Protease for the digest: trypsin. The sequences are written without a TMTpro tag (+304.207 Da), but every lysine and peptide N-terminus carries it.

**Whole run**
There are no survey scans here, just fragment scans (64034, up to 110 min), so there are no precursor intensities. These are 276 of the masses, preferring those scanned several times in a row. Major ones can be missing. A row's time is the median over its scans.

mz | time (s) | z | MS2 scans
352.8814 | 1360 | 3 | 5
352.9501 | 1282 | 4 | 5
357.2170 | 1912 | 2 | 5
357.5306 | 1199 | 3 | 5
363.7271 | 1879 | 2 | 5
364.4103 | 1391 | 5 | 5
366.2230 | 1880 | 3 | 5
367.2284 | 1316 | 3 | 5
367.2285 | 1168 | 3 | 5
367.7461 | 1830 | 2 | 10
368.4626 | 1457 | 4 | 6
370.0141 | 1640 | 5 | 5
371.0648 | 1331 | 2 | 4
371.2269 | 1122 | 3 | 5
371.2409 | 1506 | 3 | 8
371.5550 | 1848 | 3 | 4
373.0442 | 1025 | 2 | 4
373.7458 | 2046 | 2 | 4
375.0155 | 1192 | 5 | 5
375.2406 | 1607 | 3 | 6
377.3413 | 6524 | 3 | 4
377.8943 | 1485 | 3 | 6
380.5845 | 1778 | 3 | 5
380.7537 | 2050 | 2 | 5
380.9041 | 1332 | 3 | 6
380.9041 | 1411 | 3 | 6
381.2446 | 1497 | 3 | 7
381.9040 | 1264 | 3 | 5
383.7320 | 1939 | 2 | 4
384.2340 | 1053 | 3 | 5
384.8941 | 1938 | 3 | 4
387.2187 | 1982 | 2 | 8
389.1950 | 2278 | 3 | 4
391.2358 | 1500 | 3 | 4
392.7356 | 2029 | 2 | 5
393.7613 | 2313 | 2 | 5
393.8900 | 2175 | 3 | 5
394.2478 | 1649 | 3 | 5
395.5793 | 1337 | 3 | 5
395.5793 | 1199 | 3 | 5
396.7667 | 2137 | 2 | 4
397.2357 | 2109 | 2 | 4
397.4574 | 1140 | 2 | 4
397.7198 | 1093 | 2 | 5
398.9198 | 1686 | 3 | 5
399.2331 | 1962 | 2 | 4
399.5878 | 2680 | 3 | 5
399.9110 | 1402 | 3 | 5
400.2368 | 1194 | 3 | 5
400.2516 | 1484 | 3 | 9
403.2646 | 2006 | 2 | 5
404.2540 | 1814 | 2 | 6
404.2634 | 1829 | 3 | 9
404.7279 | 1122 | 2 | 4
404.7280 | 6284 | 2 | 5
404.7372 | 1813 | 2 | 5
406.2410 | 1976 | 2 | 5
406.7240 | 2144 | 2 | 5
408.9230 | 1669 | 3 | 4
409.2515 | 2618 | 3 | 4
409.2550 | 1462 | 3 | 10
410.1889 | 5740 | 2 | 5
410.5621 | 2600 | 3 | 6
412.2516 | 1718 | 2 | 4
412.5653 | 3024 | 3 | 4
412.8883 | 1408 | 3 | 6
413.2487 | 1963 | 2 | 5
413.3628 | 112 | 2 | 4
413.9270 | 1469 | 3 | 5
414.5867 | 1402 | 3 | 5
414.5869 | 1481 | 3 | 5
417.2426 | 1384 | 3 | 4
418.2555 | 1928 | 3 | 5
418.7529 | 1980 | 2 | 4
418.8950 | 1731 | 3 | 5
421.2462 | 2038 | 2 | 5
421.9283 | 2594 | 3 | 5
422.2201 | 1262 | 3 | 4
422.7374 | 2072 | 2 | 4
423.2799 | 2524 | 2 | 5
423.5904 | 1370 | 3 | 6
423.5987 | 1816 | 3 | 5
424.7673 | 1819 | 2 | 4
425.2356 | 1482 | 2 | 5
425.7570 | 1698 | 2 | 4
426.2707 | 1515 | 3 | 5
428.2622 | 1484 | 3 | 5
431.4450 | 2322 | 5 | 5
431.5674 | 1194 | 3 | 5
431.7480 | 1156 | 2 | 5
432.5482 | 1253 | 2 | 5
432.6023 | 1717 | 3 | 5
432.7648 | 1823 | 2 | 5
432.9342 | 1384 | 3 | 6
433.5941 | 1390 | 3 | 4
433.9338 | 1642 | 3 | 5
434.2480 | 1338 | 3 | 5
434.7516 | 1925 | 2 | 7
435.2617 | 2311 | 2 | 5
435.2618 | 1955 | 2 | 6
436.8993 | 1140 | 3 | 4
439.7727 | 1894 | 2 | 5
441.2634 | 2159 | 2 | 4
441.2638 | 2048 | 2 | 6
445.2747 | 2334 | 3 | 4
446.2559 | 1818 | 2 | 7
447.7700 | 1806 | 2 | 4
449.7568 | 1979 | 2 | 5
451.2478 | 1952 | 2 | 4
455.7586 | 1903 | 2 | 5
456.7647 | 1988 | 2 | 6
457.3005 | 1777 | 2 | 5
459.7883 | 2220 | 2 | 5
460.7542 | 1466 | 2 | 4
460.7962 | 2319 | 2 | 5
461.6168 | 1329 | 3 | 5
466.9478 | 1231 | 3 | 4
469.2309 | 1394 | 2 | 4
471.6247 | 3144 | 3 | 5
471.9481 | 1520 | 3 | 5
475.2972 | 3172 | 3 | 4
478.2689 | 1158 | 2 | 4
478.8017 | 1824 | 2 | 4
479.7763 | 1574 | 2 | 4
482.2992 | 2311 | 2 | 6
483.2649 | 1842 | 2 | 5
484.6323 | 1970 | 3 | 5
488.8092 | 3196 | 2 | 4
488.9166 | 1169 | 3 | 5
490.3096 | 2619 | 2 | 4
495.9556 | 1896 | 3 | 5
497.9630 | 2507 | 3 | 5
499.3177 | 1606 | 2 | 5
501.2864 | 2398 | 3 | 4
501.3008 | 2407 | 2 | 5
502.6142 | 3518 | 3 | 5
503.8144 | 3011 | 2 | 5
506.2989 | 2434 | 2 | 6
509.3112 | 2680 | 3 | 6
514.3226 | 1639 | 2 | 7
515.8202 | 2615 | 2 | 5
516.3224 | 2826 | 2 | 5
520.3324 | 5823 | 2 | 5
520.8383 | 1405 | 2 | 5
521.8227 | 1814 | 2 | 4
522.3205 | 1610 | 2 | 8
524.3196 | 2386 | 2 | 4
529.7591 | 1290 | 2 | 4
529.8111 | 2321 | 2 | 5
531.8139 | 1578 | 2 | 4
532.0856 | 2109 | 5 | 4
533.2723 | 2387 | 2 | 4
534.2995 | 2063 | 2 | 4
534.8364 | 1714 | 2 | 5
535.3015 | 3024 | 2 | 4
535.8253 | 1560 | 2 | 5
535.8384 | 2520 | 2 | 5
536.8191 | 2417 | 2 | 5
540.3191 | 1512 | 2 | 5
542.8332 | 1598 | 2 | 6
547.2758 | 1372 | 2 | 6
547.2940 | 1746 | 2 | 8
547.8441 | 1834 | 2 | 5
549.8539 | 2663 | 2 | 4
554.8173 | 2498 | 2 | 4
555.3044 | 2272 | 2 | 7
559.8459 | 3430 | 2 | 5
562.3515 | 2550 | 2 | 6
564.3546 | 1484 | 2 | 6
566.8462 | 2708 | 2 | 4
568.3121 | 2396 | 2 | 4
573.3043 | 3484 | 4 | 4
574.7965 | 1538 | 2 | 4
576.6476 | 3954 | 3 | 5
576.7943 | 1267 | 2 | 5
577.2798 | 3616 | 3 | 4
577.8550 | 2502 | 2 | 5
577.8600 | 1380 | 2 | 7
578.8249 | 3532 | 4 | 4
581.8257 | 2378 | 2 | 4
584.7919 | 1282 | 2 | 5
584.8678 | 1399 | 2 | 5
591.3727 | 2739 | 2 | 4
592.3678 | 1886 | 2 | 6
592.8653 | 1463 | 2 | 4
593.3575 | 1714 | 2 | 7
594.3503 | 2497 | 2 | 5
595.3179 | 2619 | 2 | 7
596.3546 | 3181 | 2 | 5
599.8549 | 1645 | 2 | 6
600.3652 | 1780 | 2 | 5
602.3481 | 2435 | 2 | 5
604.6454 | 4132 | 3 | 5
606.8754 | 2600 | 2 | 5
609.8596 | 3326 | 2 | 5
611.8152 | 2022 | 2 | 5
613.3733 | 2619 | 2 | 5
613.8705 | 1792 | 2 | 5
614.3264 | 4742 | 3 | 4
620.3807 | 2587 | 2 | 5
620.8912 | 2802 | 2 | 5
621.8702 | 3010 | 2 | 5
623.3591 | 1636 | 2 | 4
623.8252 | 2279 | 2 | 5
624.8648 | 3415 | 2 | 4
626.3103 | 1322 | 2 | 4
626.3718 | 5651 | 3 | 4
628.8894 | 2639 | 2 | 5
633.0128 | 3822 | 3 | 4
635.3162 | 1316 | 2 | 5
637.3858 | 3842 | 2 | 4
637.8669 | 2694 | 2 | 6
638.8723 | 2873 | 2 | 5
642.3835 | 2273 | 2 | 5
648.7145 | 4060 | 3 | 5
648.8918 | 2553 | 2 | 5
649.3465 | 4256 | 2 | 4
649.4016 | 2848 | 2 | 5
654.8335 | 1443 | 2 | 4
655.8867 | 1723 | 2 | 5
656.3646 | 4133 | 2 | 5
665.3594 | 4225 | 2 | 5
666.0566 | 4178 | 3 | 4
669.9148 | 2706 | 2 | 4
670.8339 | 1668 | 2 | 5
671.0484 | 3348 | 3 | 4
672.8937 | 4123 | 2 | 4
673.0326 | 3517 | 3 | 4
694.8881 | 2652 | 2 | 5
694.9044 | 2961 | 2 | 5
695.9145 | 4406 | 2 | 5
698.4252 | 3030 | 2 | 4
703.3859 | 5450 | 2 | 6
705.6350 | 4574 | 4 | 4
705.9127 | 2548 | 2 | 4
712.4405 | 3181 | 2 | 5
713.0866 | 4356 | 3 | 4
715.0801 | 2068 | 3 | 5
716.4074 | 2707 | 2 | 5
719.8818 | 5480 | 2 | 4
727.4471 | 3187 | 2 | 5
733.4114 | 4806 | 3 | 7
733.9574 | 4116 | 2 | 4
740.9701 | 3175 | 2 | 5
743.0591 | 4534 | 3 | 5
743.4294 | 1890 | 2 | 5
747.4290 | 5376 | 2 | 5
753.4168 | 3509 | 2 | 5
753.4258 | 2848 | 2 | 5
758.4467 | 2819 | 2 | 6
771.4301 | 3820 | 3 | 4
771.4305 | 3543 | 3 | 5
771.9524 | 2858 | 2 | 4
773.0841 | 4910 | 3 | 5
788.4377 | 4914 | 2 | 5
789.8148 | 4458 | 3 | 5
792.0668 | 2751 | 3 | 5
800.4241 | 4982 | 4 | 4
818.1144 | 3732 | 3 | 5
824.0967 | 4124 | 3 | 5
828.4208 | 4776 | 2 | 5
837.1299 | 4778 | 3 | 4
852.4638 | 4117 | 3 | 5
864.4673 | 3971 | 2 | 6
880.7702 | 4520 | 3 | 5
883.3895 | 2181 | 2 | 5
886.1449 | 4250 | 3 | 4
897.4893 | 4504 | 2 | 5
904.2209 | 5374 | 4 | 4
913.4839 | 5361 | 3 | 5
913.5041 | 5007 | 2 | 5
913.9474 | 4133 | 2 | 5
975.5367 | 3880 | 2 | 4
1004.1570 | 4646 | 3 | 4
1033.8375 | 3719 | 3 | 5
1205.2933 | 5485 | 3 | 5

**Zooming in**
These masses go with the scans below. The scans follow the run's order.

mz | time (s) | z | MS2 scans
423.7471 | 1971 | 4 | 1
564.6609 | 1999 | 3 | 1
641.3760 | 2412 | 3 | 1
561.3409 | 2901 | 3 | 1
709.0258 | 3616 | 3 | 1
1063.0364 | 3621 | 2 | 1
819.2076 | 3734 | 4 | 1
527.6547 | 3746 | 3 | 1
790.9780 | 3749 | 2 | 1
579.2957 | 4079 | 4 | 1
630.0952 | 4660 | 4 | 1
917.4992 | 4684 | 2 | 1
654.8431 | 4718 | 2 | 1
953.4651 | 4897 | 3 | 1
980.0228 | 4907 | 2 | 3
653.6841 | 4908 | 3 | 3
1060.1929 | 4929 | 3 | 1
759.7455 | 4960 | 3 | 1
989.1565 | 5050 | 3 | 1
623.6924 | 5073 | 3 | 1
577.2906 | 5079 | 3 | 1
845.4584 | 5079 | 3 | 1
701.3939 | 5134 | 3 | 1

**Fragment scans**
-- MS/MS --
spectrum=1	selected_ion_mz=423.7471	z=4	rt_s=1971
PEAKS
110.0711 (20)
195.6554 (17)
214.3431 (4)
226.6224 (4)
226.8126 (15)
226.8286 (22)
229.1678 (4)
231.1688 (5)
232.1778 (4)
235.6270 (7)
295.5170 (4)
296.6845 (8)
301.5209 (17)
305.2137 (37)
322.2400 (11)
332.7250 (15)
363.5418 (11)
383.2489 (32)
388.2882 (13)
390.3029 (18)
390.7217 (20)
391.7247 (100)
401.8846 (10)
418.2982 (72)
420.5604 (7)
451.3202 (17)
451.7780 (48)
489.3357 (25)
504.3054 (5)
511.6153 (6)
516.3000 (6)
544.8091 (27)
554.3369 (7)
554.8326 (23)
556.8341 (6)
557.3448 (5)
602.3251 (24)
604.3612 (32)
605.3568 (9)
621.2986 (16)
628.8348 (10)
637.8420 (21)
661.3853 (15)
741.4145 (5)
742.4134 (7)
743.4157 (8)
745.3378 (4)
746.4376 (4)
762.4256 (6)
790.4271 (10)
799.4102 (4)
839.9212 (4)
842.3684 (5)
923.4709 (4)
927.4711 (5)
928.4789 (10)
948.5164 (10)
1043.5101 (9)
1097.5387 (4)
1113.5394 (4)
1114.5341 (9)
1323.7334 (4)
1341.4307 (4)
Marked peaks: 418.2982 b1+; 451.7780 y5++; 305.2137 cleaved tag; 383.2489 y4++; 604.3612 b3+; 544.8091 y7++; 489.3357 b2+; 602.3251 y8++; 637.8420 y9++; 110.0711 imm(H); 390.3029 a1+; 301.5209 y5+++; 451.3202 y1+; 661.3853 b4+; 332.7250 y3++; 363.5418 y7+++; 790.4271 b5+; 628.8348 y9-H2O++; 401.8846 y8+++; 516.3000 y6++
Matches: {"IAN(+0.98)GEHTGRK": "99%"}

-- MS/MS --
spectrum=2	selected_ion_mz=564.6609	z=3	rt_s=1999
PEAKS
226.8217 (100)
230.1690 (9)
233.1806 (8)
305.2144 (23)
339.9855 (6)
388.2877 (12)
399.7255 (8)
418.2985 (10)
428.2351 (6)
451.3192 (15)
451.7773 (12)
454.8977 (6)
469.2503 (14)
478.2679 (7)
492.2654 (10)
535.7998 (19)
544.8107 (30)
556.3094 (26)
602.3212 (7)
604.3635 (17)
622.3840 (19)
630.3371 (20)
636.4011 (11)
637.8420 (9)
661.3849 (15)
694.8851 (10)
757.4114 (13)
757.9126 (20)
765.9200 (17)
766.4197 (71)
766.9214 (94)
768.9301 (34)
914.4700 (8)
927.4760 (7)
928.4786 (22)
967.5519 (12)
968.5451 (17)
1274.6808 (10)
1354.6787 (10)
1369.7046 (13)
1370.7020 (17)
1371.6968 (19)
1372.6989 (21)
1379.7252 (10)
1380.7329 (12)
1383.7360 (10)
Same neutral mass as scan 1, in a different charge state and at about the same time. The peaks in common include that scan's b1+, b3+, b4+, y1+, y5++, y7++, y8++ and y9++.
Marked peaks: 544.8107 y7++; 305.2144 cleaved tag; 535.7998 y7-H2O++; 604.3635 b3+; 661.3849 b4+; 451.3192 y1+; 451.7773 y5++; 418.2985 b1+; 1274.6808 y9+; 637.8420 y9++; 602.3212 y8++; 927.4760 b6+
Matches: {"IAN(+0.98)GEHTGRK": "99%"}

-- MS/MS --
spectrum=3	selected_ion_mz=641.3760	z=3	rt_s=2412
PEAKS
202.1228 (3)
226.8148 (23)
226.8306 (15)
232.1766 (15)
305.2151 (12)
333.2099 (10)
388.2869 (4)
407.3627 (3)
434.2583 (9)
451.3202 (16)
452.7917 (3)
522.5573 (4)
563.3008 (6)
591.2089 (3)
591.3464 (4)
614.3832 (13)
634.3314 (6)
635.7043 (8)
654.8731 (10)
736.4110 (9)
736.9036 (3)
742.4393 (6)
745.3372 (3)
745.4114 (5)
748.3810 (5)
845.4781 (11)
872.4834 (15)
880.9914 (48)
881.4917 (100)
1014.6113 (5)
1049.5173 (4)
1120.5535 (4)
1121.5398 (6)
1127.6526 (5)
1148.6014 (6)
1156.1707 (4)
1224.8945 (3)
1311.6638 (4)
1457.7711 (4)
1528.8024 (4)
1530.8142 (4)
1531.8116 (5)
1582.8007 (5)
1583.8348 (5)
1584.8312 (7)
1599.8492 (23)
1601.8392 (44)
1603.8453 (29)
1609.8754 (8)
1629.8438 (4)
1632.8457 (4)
Marked peaks: 451.3202 y1+; 614.3832 y2+; 305.2151 cleaved tag; 654.8731 b6++; 434.2583 b1+; 736.4110 b7++; 635.7043 precursor-NH3+++; 742.4393 y3+; 563.3008 b2+; 634.3314 b3+; 748.3810 b4+
Matches: {"EEANKQYK": "99%"}

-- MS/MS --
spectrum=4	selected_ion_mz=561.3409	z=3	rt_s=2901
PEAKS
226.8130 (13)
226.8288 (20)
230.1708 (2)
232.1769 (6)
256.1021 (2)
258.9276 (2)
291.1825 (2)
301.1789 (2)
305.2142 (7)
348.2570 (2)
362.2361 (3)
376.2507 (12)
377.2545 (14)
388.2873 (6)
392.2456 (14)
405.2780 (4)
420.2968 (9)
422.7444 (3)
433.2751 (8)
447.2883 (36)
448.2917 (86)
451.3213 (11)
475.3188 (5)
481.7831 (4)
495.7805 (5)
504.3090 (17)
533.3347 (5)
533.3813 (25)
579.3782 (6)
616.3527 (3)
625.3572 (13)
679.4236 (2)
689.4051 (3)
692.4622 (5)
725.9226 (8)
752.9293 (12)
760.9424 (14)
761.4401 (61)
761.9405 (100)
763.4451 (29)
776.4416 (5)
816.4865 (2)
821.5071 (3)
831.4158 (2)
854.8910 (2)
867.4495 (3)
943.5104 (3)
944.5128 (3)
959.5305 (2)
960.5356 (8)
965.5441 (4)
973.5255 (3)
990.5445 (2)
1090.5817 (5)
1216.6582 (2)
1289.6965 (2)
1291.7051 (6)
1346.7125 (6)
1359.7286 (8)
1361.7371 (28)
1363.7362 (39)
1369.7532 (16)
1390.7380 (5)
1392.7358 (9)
Marked peaks: 451.3213 y1+; 305.2142 cleaved tag; 579.3782 y2+; 475.3188 b2+; 495.7805 b6++; 692.4622 y3+; 422.7444 b5-NH3++; 973.5255 b6-NH3+; 616.3527 b8++; 821.5071 y4+; 362.2361 b1+; 990.5445 b6+
Matches: {"GLTREELQK": "85%"}

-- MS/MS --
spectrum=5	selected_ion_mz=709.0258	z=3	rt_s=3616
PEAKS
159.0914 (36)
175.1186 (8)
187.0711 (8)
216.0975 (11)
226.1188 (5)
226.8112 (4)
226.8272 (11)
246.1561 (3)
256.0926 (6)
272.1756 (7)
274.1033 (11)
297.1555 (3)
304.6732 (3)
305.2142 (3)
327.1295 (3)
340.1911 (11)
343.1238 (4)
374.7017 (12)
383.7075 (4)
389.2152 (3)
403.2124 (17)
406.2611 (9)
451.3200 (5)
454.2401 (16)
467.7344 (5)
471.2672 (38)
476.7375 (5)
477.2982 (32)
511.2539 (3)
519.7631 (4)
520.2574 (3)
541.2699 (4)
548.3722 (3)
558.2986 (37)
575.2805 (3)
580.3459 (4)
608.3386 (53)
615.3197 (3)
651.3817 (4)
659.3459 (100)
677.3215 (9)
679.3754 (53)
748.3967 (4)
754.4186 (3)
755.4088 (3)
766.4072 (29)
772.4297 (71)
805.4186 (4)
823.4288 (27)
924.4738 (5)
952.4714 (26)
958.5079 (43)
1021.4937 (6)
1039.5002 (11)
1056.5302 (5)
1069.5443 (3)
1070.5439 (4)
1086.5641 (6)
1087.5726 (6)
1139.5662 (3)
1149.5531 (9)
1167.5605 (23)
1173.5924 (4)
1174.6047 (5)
Marked peaks: 659.3459 y6+; 772.4297 y7+; 608.3386 b3+; 679.3754 b4+; 958.5079 y8+; 471.2672 y4+; 558.2986 y5+; 159.0914 imm(W); 477.2982 b2+; 766.4072 b5+; 823.4288 b6+; 952.4714 b7+; 1167.5605 b9+; 454.2401 y4-NH3+; 1039.5002 b8+; 216.0975 int. SQ; 274.1033 int. SGE; 406.2611 b1+; 1149.5531 b9-H2O+; 175.1186 y1+; 187.0711 int. GE; 1087.5726 y9+ 13C; 1021.4937 b8-H2O+; 256.0926 int. SGE-H2O; 1086.5641 y9+; 924.4738 a7+; 1174.6047 y10+ 13C; 226.1188 int. PQ; 541.2699 y5-NH3+; 748.3967 b5-H2O+; 1173.5924 y10+; 651.3817 a4+; 1070.5439 y9-NH3+ 13C; 805.4186 b6-H2O+; 580.3459 a3+; 1139.5662 a9+; 1069.5443 y9-NH3+; 305.2142 cleaved tag; 755.4088 y7-NH3+; 297.1555 int. PQA; 246.1561 y2+; 754.4186 y7-H2O+
Matches: {"TAMASGESQWITSPQAR": "99%"}

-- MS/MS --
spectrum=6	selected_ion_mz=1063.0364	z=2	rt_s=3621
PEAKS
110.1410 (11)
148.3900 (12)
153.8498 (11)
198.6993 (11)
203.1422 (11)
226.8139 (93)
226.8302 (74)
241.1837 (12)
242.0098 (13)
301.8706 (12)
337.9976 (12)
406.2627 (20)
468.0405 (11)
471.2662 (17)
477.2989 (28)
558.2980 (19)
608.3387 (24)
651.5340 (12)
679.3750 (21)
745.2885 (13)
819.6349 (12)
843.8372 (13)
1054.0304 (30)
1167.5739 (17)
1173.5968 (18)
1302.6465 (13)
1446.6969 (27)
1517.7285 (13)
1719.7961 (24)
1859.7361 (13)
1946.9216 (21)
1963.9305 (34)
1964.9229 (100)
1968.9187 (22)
Same neutral mass as scan 5, in a different charge state and at about the same time. Recurring here: scan 5's b1+, b2+, b3+, b4+, b9+, y4+, y5+ and y10+.
Marked peaks: 1054.0304 precursor-H2O++; 477.2989 b2+; 1446.6969 y13+; 608.3387 b3+; 1719.7961 y16+; 679.3750 b4+; 406.2627 b1+; 558.2980 y5+; 1173.5968 y10+; 1167.5739 b9+; 471.2662 y4+; 1302.6465 y11+; 1517.7285 y14+
Matches: {"TAMASGESQWITSPQAR": "99%"}

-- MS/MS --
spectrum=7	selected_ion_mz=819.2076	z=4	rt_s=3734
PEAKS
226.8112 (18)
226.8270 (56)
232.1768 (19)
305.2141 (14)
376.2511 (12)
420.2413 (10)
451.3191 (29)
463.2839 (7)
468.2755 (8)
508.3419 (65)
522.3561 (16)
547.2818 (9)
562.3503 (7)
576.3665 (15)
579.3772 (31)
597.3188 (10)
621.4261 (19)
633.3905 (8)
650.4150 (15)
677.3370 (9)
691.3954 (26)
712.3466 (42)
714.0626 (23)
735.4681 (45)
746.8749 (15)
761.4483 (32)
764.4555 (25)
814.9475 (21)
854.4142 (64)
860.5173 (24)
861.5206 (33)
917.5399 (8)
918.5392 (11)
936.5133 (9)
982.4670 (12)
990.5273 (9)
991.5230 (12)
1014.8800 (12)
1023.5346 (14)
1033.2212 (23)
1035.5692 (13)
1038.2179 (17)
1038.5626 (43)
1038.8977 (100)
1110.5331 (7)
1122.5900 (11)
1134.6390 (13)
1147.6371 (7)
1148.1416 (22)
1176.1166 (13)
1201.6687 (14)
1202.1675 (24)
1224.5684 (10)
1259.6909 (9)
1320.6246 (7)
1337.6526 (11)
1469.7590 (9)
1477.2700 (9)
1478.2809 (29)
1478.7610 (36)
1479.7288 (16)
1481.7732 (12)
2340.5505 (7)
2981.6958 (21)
Marked peaks: 712.3466 b3+; 579.3772 y3+; 451.3191 y1+; 764.4555 y5+; 714.0626 b10+++; 814.9475 precursor-NH3++++; 522.3561 y2+; 650.4150 y4+; 1201.6687 b5+; 305.2141 cleaved tag; 1134.6390 y9+; 1035.5692 y8+; 597.3188 b2+; 468.2755 b1+; 633.3905 y4-NH3+; 562.3503 y3-NH3+
Matches: {"YEN(+0.98)GKYDIKDVGVDNAGAK": "98%"}

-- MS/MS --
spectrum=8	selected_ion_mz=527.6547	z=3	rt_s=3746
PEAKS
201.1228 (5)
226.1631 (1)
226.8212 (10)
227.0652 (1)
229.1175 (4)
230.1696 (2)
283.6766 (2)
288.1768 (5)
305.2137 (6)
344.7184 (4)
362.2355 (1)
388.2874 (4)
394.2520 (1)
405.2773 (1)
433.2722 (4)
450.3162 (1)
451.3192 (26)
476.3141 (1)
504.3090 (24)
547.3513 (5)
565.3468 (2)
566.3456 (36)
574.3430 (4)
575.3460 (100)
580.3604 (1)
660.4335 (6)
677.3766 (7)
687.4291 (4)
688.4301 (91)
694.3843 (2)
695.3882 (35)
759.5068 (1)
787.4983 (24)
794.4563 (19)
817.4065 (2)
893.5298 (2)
Marked peaks: 575.3460 b4+; 688.4301 b5+; 566.3456 y2+; 695.3882 y3+; 451.3192 y1+; 504.3090 b3+; 787.4983 b6+; 794.4563 y4+; 677.3766 y3-H2O+; 660.4335 a5+; 305.2137 cleaved tag; 547.3513 a4+; 201.1228 int. VE-CO; 433.2722 b2+; 229.1175 int. VE; 283.6766 y2++; 893.5298 y5+; 226.1631 y1++; 476.3141 a3+; 759.5068 a6+; 362.2355 b1+; 405.2773 a2+
Matches: {"GAAALVVEDK": "99%"}

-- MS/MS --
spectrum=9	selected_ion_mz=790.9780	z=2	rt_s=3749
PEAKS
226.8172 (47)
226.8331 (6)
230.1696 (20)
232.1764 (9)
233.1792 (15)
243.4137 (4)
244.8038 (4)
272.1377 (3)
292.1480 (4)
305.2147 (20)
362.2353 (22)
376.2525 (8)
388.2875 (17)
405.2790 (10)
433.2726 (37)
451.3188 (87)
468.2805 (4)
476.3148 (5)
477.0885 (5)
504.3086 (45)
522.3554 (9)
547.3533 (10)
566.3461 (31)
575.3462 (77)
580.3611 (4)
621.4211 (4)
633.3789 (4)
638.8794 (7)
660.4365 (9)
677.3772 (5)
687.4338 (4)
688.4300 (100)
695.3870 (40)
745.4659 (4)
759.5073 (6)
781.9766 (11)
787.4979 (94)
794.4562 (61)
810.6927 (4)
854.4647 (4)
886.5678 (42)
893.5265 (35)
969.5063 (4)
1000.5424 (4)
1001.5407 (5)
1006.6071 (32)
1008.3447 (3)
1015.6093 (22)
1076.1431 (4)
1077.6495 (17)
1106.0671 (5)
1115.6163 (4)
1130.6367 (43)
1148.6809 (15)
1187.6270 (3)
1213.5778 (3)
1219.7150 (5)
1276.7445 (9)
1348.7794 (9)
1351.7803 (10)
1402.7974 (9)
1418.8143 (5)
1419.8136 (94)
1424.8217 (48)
Same neutral mass as scan 8, in a different charge state and at about the same time. Recurring here: that scan's b4+, b5+, b6+, y1+, y2+, y3+, y4+ and y5+.
Marked peaks: 688.4300 b5+; 787.4979 b6+; 451.3188 y1+; 575.3462 b4+; 794.4562 y4+; 504.3086 b3+; 1130.6367 b9+; 886.5678 b7+; 695.3870 y3+; 433.2726 b2+; 893.5265 y5+; 1006.6071 y6+; 566.3461 y2+; 1015.6093 b8+; 362.2353 b1+; 305.2147 cleaved tag; 1077.6495 y7+; 1148.6809 y8+; 781.9766 precursor-H2O++; 405.2790 a2+; 547.3533 a4+; 660.4365 a5+; 759.5073 a6+; 677.3772 y3-H2O+; 1219.7150 y9+; 476.3148 a3+
Matches: {"GAAALVVEDK": "99%"}

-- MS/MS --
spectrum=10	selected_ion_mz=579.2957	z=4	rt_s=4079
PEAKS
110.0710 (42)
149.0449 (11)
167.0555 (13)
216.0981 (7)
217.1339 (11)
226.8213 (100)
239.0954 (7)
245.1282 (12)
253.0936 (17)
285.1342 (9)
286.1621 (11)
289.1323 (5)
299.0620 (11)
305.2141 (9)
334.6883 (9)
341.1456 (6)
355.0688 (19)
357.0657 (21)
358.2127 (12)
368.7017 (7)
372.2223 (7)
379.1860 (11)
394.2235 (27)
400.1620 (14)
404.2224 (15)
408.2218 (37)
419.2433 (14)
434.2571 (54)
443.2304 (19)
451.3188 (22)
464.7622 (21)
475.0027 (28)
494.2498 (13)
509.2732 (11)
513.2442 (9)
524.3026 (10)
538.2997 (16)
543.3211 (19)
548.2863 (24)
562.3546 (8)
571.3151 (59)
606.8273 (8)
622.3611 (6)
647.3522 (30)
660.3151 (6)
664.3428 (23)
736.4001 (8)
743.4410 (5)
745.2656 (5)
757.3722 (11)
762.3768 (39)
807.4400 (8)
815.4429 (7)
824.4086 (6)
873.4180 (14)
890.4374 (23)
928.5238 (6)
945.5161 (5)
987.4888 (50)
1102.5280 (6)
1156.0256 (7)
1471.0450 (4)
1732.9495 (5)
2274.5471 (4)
Marked peaks: 571.3151 b2+; 434.2571 b1+; 987.4888 y8+; 110.0710 imm(H); 762.3768 y6+; 408.2218 b4++; 647.3522 y5+; 548.2863 y4+; 664.3428 b8++; 890.4374 y7+; 464.7622 b5++; 543.3211 a2+; 443.2304 b8+++; 253.0936 int. HD; 538.2997 b6++; 400.1620 int. FHD; 873.4180 y7-NH3+; 419.2433 y3+; 494.2498 y8++; 245.1282 int. PF; 358.2127 int. PFI; 217.1339 int. PF-CO; 757.3722 int. PFIFHD; 286.1621 b2++; 285.1342 int. FH; 305.2141 cleaved tag; 513.2442 int. IFHD; 334.6883 b3++; 606.8273 b7++; 815.4429 b4+; 341.1456 int. DPQ; 928.5238 b5+; 1102.5280 y9+; 289.1323 y2-NH3+
Matches: {"EHPFIFHDPQDVELMR": "99%"}

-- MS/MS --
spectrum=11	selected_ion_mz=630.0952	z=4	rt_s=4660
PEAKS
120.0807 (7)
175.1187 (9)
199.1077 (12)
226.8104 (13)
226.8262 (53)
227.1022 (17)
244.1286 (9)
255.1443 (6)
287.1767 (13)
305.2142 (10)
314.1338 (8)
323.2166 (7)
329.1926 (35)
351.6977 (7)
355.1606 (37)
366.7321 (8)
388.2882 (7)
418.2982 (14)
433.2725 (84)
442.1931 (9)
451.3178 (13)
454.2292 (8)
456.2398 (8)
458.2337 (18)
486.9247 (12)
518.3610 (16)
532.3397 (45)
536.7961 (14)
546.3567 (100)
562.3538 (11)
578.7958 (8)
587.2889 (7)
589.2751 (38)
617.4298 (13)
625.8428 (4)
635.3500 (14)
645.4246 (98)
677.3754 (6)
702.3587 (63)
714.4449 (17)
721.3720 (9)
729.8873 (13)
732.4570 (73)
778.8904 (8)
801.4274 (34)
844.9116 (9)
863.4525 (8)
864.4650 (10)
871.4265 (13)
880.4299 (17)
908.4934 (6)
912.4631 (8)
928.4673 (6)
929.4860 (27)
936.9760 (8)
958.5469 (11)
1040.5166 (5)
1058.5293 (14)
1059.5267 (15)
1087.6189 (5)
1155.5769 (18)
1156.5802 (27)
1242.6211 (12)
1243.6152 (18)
Marked peaks: 645.4246 b3+; 532.3397 b2+; 880.4299 y15++; 418.2982 b1+; 536.7961 y8++; 617.4298 a3+; 871.4265 y15-H2O++; 729.8873 y12++; 287.1767 y4++; 486.9247 y12+++; 305.2142 cleaved tag; 844.9116 y14++; 721.3720 y12-NH3++; 175.1187 y1+; 778.8904 y13-NH3++; 936.9760 y16++; 587.2889 y15+++; 351.6977 y5++; 928.4673 y16-NH3++; 908.4934 b14++; 625.8428 precursor-NH3++++
Matches: {"LNLLADDSLADRVDEIRER": "99%"}
Probable co-eluting peptide: QIVSPEQVLMEGPR [z=3] - 329.1926 y3+; 458.2337 y4+; 546.3567 b2+; 589.2751 y5+; 702.3587 y6+; 732.4570 b4+; 801.4274 y7+; 929.4860 y8+; 958.5469 b6+; 1058.5293 y9+; 1155.5769 y10+; 1242.6211 y11+

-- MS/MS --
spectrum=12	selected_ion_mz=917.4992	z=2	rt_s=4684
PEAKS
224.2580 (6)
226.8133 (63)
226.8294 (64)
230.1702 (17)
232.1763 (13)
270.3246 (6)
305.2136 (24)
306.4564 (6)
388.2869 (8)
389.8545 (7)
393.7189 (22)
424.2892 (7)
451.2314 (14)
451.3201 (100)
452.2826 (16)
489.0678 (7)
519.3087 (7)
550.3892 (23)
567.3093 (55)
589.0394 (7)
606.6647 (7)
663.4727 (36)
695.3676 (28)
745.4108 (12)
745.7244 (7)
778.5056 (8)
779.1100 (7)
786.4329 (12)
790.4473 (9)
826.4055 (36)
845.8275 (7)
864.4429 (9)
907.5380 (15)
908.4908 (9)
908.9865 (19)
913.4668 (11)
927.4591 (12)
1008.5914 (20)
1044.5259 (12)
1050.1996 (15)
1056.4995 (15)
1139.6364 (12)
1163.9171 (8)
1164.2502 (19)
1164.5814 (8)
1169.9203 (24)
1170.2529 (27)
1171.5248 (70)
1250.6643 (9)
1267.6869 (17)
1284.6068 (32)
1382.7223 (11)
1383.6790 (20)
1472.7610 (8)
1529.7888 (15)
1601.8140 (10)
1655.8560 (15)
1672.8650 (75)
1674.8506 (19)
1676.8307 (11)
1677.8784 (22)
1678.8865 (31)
Marked peaks: 451.3201 y1+; 1171.5248 b7+; 567.3093 b2+; 826.4055 b4+; 663.4727 y3+; 1284.6068 b8+; 695.3676 b3+; 305.2136 cleaved tag; 550.3892 y2+; 1383.6790 b9+; 1008.5914 y6+; 908.9865 precursor-NH3++; 1267.6869 y8+; 452.2826 b1+; 1056.4995 b6+; 907.5380 y5+; 927.4591 b5+; 1139.6364 y7+; 1382.7223 y9+; 908.4908 precursor-H2O++; 1250.6643 y8-NH3+; 778.5056 y4+; 424.2892 a1+
Matches: {"FDQMTEDLVK": "99%"}

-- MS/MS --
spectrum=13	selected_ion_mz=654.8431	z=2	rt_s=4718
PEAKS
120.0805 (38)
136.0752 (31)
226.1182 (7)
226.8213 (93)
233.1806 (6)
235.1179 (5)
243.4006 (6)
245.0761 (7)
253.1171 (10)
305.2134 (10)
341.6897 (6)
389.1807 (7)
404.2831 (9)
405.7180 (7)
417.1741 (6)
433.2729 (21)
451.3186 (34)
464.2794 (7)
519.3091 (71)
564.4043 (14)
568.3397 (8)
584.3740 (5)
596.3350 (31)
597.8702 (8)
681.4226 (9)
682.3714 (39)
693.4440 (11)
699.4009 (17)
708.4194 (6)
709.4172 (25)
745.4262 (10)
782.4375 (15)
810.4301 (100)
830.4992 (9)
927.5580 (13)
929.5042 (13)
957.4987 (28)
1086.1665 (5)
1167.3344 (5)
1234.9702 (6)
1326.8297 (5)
Marked peaks: 810.4301 b4+; 519.3091 b2+; 682.3714 b3+; 120.0805 imm(F); 136.0752 imm(Y); 957.4987 b5+; 782.4375 a4+; 929.5042 a5+; 253.1171 y2+; 305.2134 cleaved tag; 404.2831 b1+
Matches: {"VDYQFVAY": "99%"}

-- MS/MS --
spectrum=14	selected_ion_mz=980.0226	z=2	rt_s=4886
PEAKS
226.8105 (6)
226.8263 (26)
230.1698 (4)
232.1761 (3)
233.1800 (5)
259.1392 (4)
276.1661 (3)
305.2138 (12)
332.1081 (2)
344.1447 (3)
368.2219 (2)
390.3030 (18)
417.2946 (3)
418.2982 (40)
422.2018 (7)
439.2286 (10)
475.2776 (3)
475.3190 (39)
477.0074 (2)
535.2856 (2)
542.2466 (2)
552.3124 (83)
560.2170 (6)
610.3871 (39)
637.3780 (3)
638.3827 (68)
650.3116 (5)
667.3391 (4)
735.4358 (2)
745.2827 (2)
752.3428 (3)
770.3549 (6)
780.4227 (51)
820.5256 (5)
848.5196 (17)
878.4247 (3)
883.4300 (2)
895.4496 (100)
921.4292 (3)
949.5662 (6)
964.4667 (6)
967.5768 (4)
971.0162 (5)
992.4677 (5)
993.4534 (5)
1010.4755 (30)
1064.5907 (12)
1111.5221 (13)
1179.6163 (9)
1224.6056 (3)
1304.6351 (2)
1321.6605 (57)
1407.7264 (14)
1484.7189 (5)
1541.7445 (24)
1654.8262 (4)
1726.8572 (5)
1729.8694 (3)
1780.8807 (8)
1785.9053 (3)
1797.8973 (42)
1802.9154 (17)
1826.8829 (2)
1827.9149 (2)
Marked peaks: 895.4496 y7+; 552.3124 y4+; 638.3827 b3+; 1321.6605 y11+; 780.4227 y6+; 418.2982 b1+; 475.3190 b2+; 610.3871 a3+; 1010.4755 y8+; 1541.7445 y13+; 390.3030 a1+; 848.5196 b5+; 1407.7264 b10+; 1111.5221 y9+; 1064.5907 b7+; 305.2138 cleaved tag; 439.2286 y3+; 1179.6163 b8+; 422.2018 y3-NH3+; 949.5662 b6+; 1484.7189 y12+; 971.0162 precursor-H2O++; 992.4677 y8-H2O+; 650.3116 y5-NH3+; 993.4534 y8-NH3+; 820.5256 a5+; 667.3391 y5+; 259.1392 y2-NH3+; 878.4247 y7-NH3+; 1224.6056 y10+; 344.1447 int. DDL; 276.1661 y2+; 1304.6351 y11-NH3+; 535.2856 y4-NH3+; 735.4358 b4+; 542.2466 int. PITDD; 332.1081 int. TDD
Matches: {"LGYPITDDLDIYTR": "99%"}

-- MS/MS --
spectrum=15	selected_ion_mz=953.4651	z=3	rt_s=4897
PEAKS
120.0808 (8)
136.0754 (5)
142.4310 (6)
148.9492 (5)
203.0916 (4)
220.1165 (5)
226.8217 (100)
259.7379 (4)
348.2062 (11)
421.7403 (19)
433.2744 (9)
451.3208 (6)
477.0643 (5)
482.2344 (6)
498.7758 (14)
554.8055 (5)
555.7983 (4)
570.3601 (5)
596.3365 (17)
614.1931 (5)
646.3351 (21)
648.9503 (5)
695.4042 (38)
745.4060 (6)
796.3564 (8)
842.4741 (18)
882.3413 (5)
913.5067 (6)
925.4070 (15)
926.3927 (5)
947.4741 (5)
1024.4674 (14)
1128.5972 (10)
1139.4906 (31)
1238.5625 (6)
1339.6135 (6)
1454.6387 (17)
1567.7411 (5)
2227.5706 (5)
Marked peaks: 695.4042 b3+; 1139.4906 y10+; 842.4741 b4+; 1454.6387 y13+; 596.3365 b2+; 925.4070 y8+; 1024.4674 y9+; 1128.5972 b7+; 433.2744 b1+; 796.3564 y7+; 120.0808 imm(F); 482.2344 y4+; 913.5067 b5+; 1339.6135 y12+; 1238.5625 y11+; 136.0754 imm(Y)
Matches: {"QYVFATNYIDTVDVENAEYGSR": "99%"}

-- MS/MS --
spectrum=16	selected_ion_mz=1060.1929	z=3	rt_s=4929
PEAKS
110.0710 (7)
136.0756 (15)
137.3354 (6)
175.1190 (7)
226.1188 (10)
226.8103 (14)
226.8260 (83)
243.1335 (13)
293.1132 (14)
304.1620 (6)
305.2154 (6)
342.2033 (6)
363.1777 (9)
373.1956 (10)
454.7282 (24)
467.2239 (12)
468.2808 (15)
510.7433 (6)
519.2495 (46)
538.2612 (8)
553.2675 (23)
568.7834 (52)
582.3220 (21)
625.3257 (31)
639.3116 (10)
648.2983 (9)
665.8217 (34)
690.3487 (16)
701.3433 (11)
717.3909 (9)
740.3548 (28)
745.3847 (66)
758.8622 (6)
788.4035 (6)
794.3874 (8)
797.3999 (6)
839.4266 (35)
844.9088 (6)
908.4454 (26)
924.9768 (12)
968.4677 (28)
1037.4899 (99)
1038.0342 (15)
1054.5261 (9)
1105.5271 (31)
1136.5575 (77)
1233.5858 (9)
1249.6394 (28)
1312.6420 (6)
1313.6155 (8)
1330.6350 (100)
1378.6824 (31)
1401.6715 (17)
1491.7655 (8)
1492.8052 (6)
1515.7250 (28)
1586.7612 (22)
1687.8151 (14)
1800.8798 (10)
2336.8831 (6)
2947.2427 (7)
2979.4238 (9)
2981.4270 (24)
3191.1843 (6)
Marked peaks: 1330.6350 y11+; 1037.4899 b5+; 1136.5575 b6+; 745.3847 b3+; 839.4266 y7+; 665.8217 y11++; 1105.5271 y9+; 1378.6824 b8+; 740.3548 y6+; 968.4677 y8+; 1515.7250 y13+; 1249.6394 b7+; 908.4454 b4+; 553.2675 y9++; 1586.7612 y14+; 582.3220 b2+; 1401.6715 y12+; 468.2808 b1+; 136.0756 imm(Y); 293.1132 int. YE; 1687.8151 y15+; 243.1335 int. LE; 467.2239 y3+; 701.3433 y12++; 639.3116 y5+; 1800.8798 y16+; 226.1188 int. PQ; 1233.5858 y10+; 1054.5261 precursor-NH3+++; 363.1777 int. PQH; 717.3909 a3+; 538.2612 y4+; 1491.7655 b9+; 1313.6155 y11-NH3+; 175.1190 y1+; 110.0710 imm(H); 305.2154 cleaved tag; 342.2033 int. EVL; 1312.6420 y11-H2O+; 304.1620 y2+
Matches: {"YNYYEVLELTANAPQHEVTTAYER": "99%"}

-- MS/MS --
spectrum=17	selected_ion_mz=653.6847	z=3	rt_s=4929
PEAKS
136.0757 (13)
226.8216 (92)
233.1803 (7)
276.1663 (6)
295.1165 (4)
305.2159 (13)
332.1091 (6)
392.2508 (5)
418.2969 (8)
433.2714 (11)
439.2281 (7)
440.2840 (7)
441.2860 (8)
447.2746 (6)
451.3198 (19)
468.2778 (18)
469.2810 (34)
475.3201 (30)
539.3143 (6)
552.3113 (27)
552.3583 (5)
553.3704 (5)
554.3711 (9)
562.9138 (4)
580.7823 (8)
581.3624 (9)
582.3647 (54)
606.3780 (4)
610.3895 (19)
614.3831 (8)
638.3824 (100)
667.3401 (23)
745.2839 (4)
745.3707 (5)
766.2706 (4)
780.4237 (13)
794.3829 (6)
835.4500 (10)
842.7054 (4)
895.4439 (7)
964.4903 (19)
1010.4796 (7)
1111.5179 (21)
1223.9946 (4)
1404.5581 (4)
Same neutral mass as scan 14, in a different charge state. Shared peaks include that scan's y2+, y3+, y4+, y5+, y6+, y7+, y8+ and y9+.
Marked peaks: 638.3824 b3+; 475.3201 b2+; 552.3113 y4+; 667.3401 y5+; 1111.5179 y9+; 610.3895 a3+; 136.0757 imm(Y); 780.4237 y6+; 305.2159 cleaved tag; 418.2969 b1+; 439.2281 y3+; 1010.4796 y8+; 895.4439 y7+; 276.1663 y2+; 332.1091 int. TDD
Matches: {"LGYPITDDLDIYTR": "99%"}

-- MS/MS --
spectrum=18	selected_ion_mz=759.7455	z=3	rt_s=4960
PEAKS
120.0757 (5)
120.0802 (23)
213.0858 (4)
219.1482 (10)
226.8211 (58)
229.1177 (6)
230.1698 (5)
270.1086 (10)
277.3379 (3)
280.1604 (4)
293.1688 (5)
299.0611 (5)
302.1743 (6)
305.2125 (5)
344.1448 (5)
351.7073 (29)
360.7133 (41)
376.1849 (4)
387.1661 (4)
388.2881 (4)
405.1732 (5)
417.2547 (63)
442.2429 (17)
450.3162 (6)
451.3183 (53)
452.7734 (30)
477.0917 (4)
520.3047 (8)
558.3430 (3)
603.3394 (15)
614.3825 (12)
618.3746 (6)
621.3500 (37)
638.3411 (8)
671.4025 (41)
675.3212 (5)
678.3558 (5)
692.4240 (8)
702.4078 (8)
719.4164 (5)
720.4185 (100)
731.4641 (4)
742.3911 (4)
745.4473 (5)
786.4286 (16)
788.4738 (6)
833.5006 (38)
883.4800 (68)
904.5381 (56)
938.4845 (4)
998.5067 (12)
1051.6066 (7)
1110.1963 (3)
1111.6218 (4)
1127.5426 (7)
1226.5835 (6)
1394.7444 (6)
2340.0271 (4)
Marked peaks: 720.4185 b5+; 883.4800 y5+; 904.5381 b7+; 451.3183 y1+; 671.4025 y3+; 833.5006 b6+; 621.3500 b4+; 120.0802 imm(F); 442.2429 y5++; 786.4286 y4+; 603.3394 b4-H2O+; 614.3825 y2+; 998.5067 y6+; 270.1086 int. PDG; 702.4078 b5-H2O+; 692.4240 a5+; 520.3047 b3+; 1127.5426 y7+; 1051.6066 b8+; 1394.7444 b11+; 229.1177 int. VE; 344.1448 int. VED; 305.2125 cleaved tag; 376.1849 int. FVE; 213.0858 int. DP
Matches: {"GGTTVIAFVEDPDGYK": "99%"}

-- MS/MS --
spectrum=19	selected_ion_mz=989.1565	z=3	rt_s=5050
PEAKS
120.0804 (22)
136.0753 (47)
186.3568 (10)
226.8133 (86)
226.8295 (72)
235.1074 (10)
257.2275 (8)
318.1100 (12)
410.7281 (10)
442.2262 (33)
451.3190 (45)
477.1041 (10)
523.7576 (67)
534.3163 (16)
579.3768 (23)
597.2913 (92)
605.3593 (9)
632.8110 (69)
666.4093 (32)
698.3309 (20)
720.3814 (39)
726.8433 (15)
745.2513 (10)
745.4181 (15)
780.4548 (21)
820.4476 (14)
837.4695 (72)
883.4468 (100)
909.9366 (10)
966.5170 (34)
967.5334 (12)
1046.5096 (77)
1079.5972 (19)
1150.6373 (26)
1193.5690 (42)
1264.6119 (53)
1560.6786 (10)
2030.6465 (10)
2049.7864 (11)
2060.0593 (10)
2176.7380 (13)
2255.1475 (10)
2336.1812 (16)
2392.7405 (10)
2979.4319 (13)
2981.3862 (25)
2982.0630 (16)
Marked peaks: 883.4468 b5+; 1046.5096 b6+; 837.4695 y5+; 1264.6119 b8+; 136.0753 imm(Y); 451.3190 y1+; 1193.5690 b7+; 720.3814 b4+; 966.5170 y6+; 666.4093 y3+; 1150.6373 y8+; 579.3768 y2+; 120.0804 imm(F); 780.4548 y4+; 1079.5972 y7+; 534.3163 b2+; 820.4476 y5-NH3+; 318.1100 int. MGE; 235.1074 int. AY; 410.7281 y5-NH3++; 605.3593 b3+
Matches: {"TQADYYFAMGEAYALEGNSQK": "99%"}

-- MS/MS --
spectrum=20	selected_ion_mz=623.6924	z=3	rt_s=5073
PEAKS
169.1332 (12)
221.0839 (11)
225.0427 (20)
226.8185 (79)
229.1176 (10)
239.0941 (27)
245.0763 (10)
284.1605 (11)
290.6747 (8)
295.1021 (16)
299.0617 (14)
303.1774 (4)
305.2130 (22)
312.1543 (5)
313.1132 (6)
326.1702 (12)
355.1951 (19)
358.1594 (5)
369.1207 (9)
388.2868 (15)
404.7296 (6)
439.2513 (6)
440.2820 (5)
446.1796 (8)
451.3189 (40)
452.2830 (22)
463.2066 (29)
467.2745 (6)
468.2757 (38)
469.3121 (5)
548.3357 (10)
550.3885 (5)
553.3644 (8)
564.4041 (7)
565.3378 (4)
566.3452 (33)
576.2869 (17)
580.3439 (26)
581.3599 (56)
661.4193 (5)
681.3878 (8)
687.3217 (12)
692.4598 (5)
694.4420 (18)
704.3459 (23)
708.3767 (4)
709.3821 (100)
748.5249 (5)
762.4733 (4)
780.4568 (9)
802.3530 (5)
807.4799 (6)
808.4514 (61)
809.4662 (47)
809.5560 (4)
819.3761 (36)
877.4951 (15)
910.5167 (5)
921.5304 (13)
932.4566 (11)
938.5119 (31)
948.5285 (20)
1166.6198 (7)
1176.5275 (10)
Marked peaks: 709.3821 b3+; 808.4514 b4+; 451.3189 y1+; 566.3452 y2+; 580.3439 b2+; 305.2130 cleaved tag; 452.2830 b1+; 948.5285 y6+; 877.4951 y5+; 921.5304 b5+; 548.3357 y2-H2O+; 780.4568 a4+; 681.3878 a3+; 439.2513 y5++; 661.4193 y3-H2O+; 312.1543 int. DT(-18.01)I; 762.4733 y4+
Matches: {"FQEVIADT(-18.01)IDK": "50%", "FQEVIADTID(-18.01)K": "20%", "FQEVIAD(-18.01)TIDK": "10%"}
These differ only in where the modification sits.

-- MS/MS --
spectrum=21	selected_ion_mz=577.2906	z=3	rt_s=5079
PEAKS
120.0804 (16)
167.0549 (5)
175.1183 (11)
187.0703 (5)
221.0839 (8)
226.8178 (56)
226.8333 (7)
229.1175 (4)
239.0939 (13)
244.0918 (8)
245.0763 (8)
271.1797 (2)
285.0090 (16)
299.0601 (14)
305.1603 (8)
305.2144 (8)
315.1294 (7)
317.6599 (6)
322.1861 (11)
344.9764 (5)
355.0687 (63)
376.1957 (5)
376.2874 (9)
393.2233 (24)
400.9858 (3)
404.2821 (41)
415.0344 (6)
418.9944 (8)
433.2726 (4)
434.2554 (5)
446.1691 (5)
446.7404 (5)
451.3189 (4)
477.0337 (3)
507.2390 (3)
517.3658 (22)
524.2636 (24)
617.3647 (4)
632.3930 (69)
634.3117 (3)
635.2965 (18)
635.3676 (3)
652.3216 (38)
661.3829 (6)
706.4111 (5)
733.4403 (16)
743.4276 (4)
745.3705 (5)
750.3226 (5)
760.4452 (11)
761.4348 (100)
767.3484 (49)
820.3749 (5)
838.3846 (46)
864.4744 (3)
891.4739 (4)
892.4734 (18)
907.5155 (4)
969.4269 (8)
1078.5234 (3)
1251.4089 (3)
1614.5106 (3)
Marked peaks: 761.4348 b4+; 632.3930 b3+; 767.3484 y6+; 838.3846 y7+; 404.2821 b1+; 652.3216 y5+; 524.2636 y4+; 393.2233 y3+; 517.3658 b2+; 892.4734 b5+; 635.2965 y5-NH3+; 120.0804 imm(F); 733.4403 a4+; 322.1861 y2+; 175.1183 y1+; 376.2874 a1+; 245.0763 int. DE; 305.1603 y2-NH3+; 969.4269 y8+; 305.2144 cleaved tag; 244.0918 int. DQ; 315.1294 int. ADQ; 820.3749 y7-H2O+; 187.0703 int. AD; 446.1691 int. MADQ; 376.1957 y3-NH3+; 750.3226 y6-NH3+; 229.1175 int. LD; 743.4276 b4-H2O+; 864.4744 a5+; 507.2390 y4-NH3+
Matches: {"VLDEMADQMAFR": "99%"}

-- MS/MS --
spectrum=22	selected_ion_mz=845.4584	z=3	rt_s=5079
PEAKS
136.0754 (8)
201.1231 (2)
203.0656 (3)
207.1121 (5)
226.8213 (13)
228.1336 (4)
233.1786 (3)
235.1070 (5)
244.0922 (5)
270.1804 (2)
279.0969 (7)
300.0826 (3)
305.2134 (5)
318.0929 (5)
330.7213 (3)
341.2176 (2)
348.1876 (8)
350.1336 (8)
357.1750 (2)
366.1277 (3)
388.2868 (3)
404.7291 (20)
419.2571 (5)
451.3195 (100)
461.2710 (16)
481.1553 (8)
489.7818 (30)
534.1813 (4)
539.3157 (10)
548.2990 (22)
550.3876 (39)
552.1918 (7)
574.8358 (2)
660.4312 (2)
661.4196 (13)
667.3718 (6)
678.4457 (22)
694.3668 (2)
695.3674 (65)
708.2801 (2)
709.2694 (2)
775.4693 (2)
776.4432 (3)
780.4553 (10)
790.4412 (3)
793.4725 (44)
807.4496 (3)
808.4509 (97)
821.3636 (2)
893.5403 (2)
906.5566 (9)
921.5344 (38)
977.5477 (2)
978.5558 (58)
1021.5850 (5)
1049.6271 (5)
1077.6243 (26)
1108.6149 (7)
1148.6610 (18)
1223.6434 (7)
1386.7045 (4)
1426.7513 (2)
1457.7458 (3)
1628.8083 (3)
Marked peaks: 451.3195 y1+; 808.4509 b4+; 695.3674 b3+; 978.5558 b6+; 793.4725 y4+; 550.3876 y2+; 921.5344 b5+; 1077.6243 b7+; 548.2990 b2+; 678.4457 y3+; 1148.6610 b8+; 661.4196 y3-NH3+; 780.4553 a4+; 906.5566 y5+; 350.1336 int. AYD; 481.1553 int. YDSD; 136.0754 imm(Y); 1108.6149 y7+; 1223.6434 y8+; 279.0969 int. YD; 667.3718 a3+; 318.0929 int. DSD; 1021.5850 y6+; 207.1121 int. AY-CO; 244.0922 int. DQ; 1049.6271 a7+; 235.1070 int. AY; 419.2571 b1+; 305.2134 cleaved tag; 1386.7045 y9+; 228.1336 int. QV; 790.4412 b4-H2O+; 776.4432 y4-NH3+; 300.0826 int. DSD-H2O; 1457.7458 y10+; 1628.8083 b12+; 203.0656 int. DS; 366.1277 int. YDS; 270.1804 int. IGV; 1426.7513 b10+; 357.1750 int. IDQ; 775.4693 y4-H2O+; 341.2176 int. IGVA; 893.5403 a5+; 660.4312 y3-H2O+
Matches: {"NEFIIGVAYDSDIDQVK": "99%"}

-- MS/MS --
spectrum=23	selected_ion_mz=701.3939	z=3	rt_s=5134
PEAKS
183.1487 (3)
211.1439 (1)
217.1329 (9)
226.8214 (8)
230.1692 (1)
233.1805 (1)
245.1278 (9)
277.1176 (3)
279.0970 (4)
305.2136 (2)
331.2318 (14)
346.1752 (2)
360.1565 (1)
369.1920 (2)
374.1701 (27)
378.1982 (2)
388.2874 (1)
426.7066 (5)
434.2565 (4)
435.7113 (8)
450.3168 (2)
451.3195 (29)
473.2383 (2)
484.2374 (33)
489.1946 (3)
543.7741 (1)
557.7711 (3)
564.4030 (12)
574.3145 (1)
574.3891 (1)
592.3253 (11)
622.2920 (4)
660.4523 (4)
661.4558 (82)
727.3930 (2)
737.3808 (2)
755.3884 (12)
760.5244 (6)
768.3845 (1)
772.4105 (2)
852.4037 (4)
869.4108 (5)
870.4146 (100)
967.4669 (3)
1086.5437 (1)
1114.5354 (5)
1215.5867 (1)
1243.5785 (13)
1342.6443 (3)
Marked peaks: 870.4146 b5+; 661.4558 y3+; 451.3195 y1+; 374.1701 int. PFE; 331.2318 y3++; 1243.5785 b8+; 564.4030 y2+; 755.3884 b4+; 592.3253 b3+; 217.1329 int. PF-CO; 245.1278 int. PF; 760.5244 y4+; 1114.5354 b7+; 852.4037 b5-H2O+; 279.0970 int. YD; 434.2565 b1+; 183.1487 int. PL-CO; 277.1176 int. FE; 967.4669 b6+; 489.1946 int. DPFE; 1342.6443 b9+; 473.2383 int. PFEV; 727.3930 a4+; 737.3808 b4-H2O+; 305.2136 cleaved tag; 574.3145 b3-H2O+; 1215.5867 a8+; 360.1565 int. DPF; 1086.5437 a7+; 211.1439 int. PL
Matches: {"EGTYDPFEVVPLK": "99%"}

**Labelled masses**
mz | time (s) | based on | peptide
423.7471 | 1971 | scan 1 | IAN(+0.98)GEHTGRK
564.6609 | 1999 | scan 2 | IAN(+0.98)GEHTGRK
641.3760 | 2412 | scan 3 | EEANKQYK
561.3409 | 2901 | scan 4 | GLTREELQK
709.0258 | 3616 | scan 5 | TAMASGESQWITSPQAR
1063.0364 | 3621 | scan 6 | TAMASGESQWITSPQAR
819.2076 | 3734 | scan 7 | YEN(+0.98)GKYDIKDVGVDNAGAK
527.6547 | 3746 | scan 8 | GAAALVVEDK
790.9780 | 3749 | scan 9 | GAAALVVEDK
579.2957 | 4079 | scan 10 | EHPFIFHDPQDVELMR
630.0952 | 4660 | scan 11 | LNLLADDSLADRVDEIRER
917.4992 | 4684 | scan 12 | FDQMTEDLVK
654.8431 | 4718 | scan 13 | VDYQFVAY
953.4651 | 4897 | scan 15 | QYVFATNYIDTVDVENAEYGSR
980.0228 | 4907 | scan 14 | LGYPITDDLDIYTR
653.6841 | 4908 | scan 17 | LGYPITDDLDIYTR
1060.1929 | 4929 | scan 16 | YNYYEVLELTANAPQHEVTTAYER
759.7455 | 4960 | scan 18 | GGTTVIAFVEDPDGYK
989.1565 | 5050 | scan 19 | TQADYYFAMGEAYALEGNSQK
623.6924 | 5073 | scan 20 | FQEVIADT(-18.01)IDK (uncertain)
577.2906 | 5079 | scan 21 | VLDEMADQMAFR
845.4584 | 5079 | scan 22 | NEFIIGVAYDSDIDQVK
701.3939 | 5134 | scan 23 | EGTYDPFEVVPLK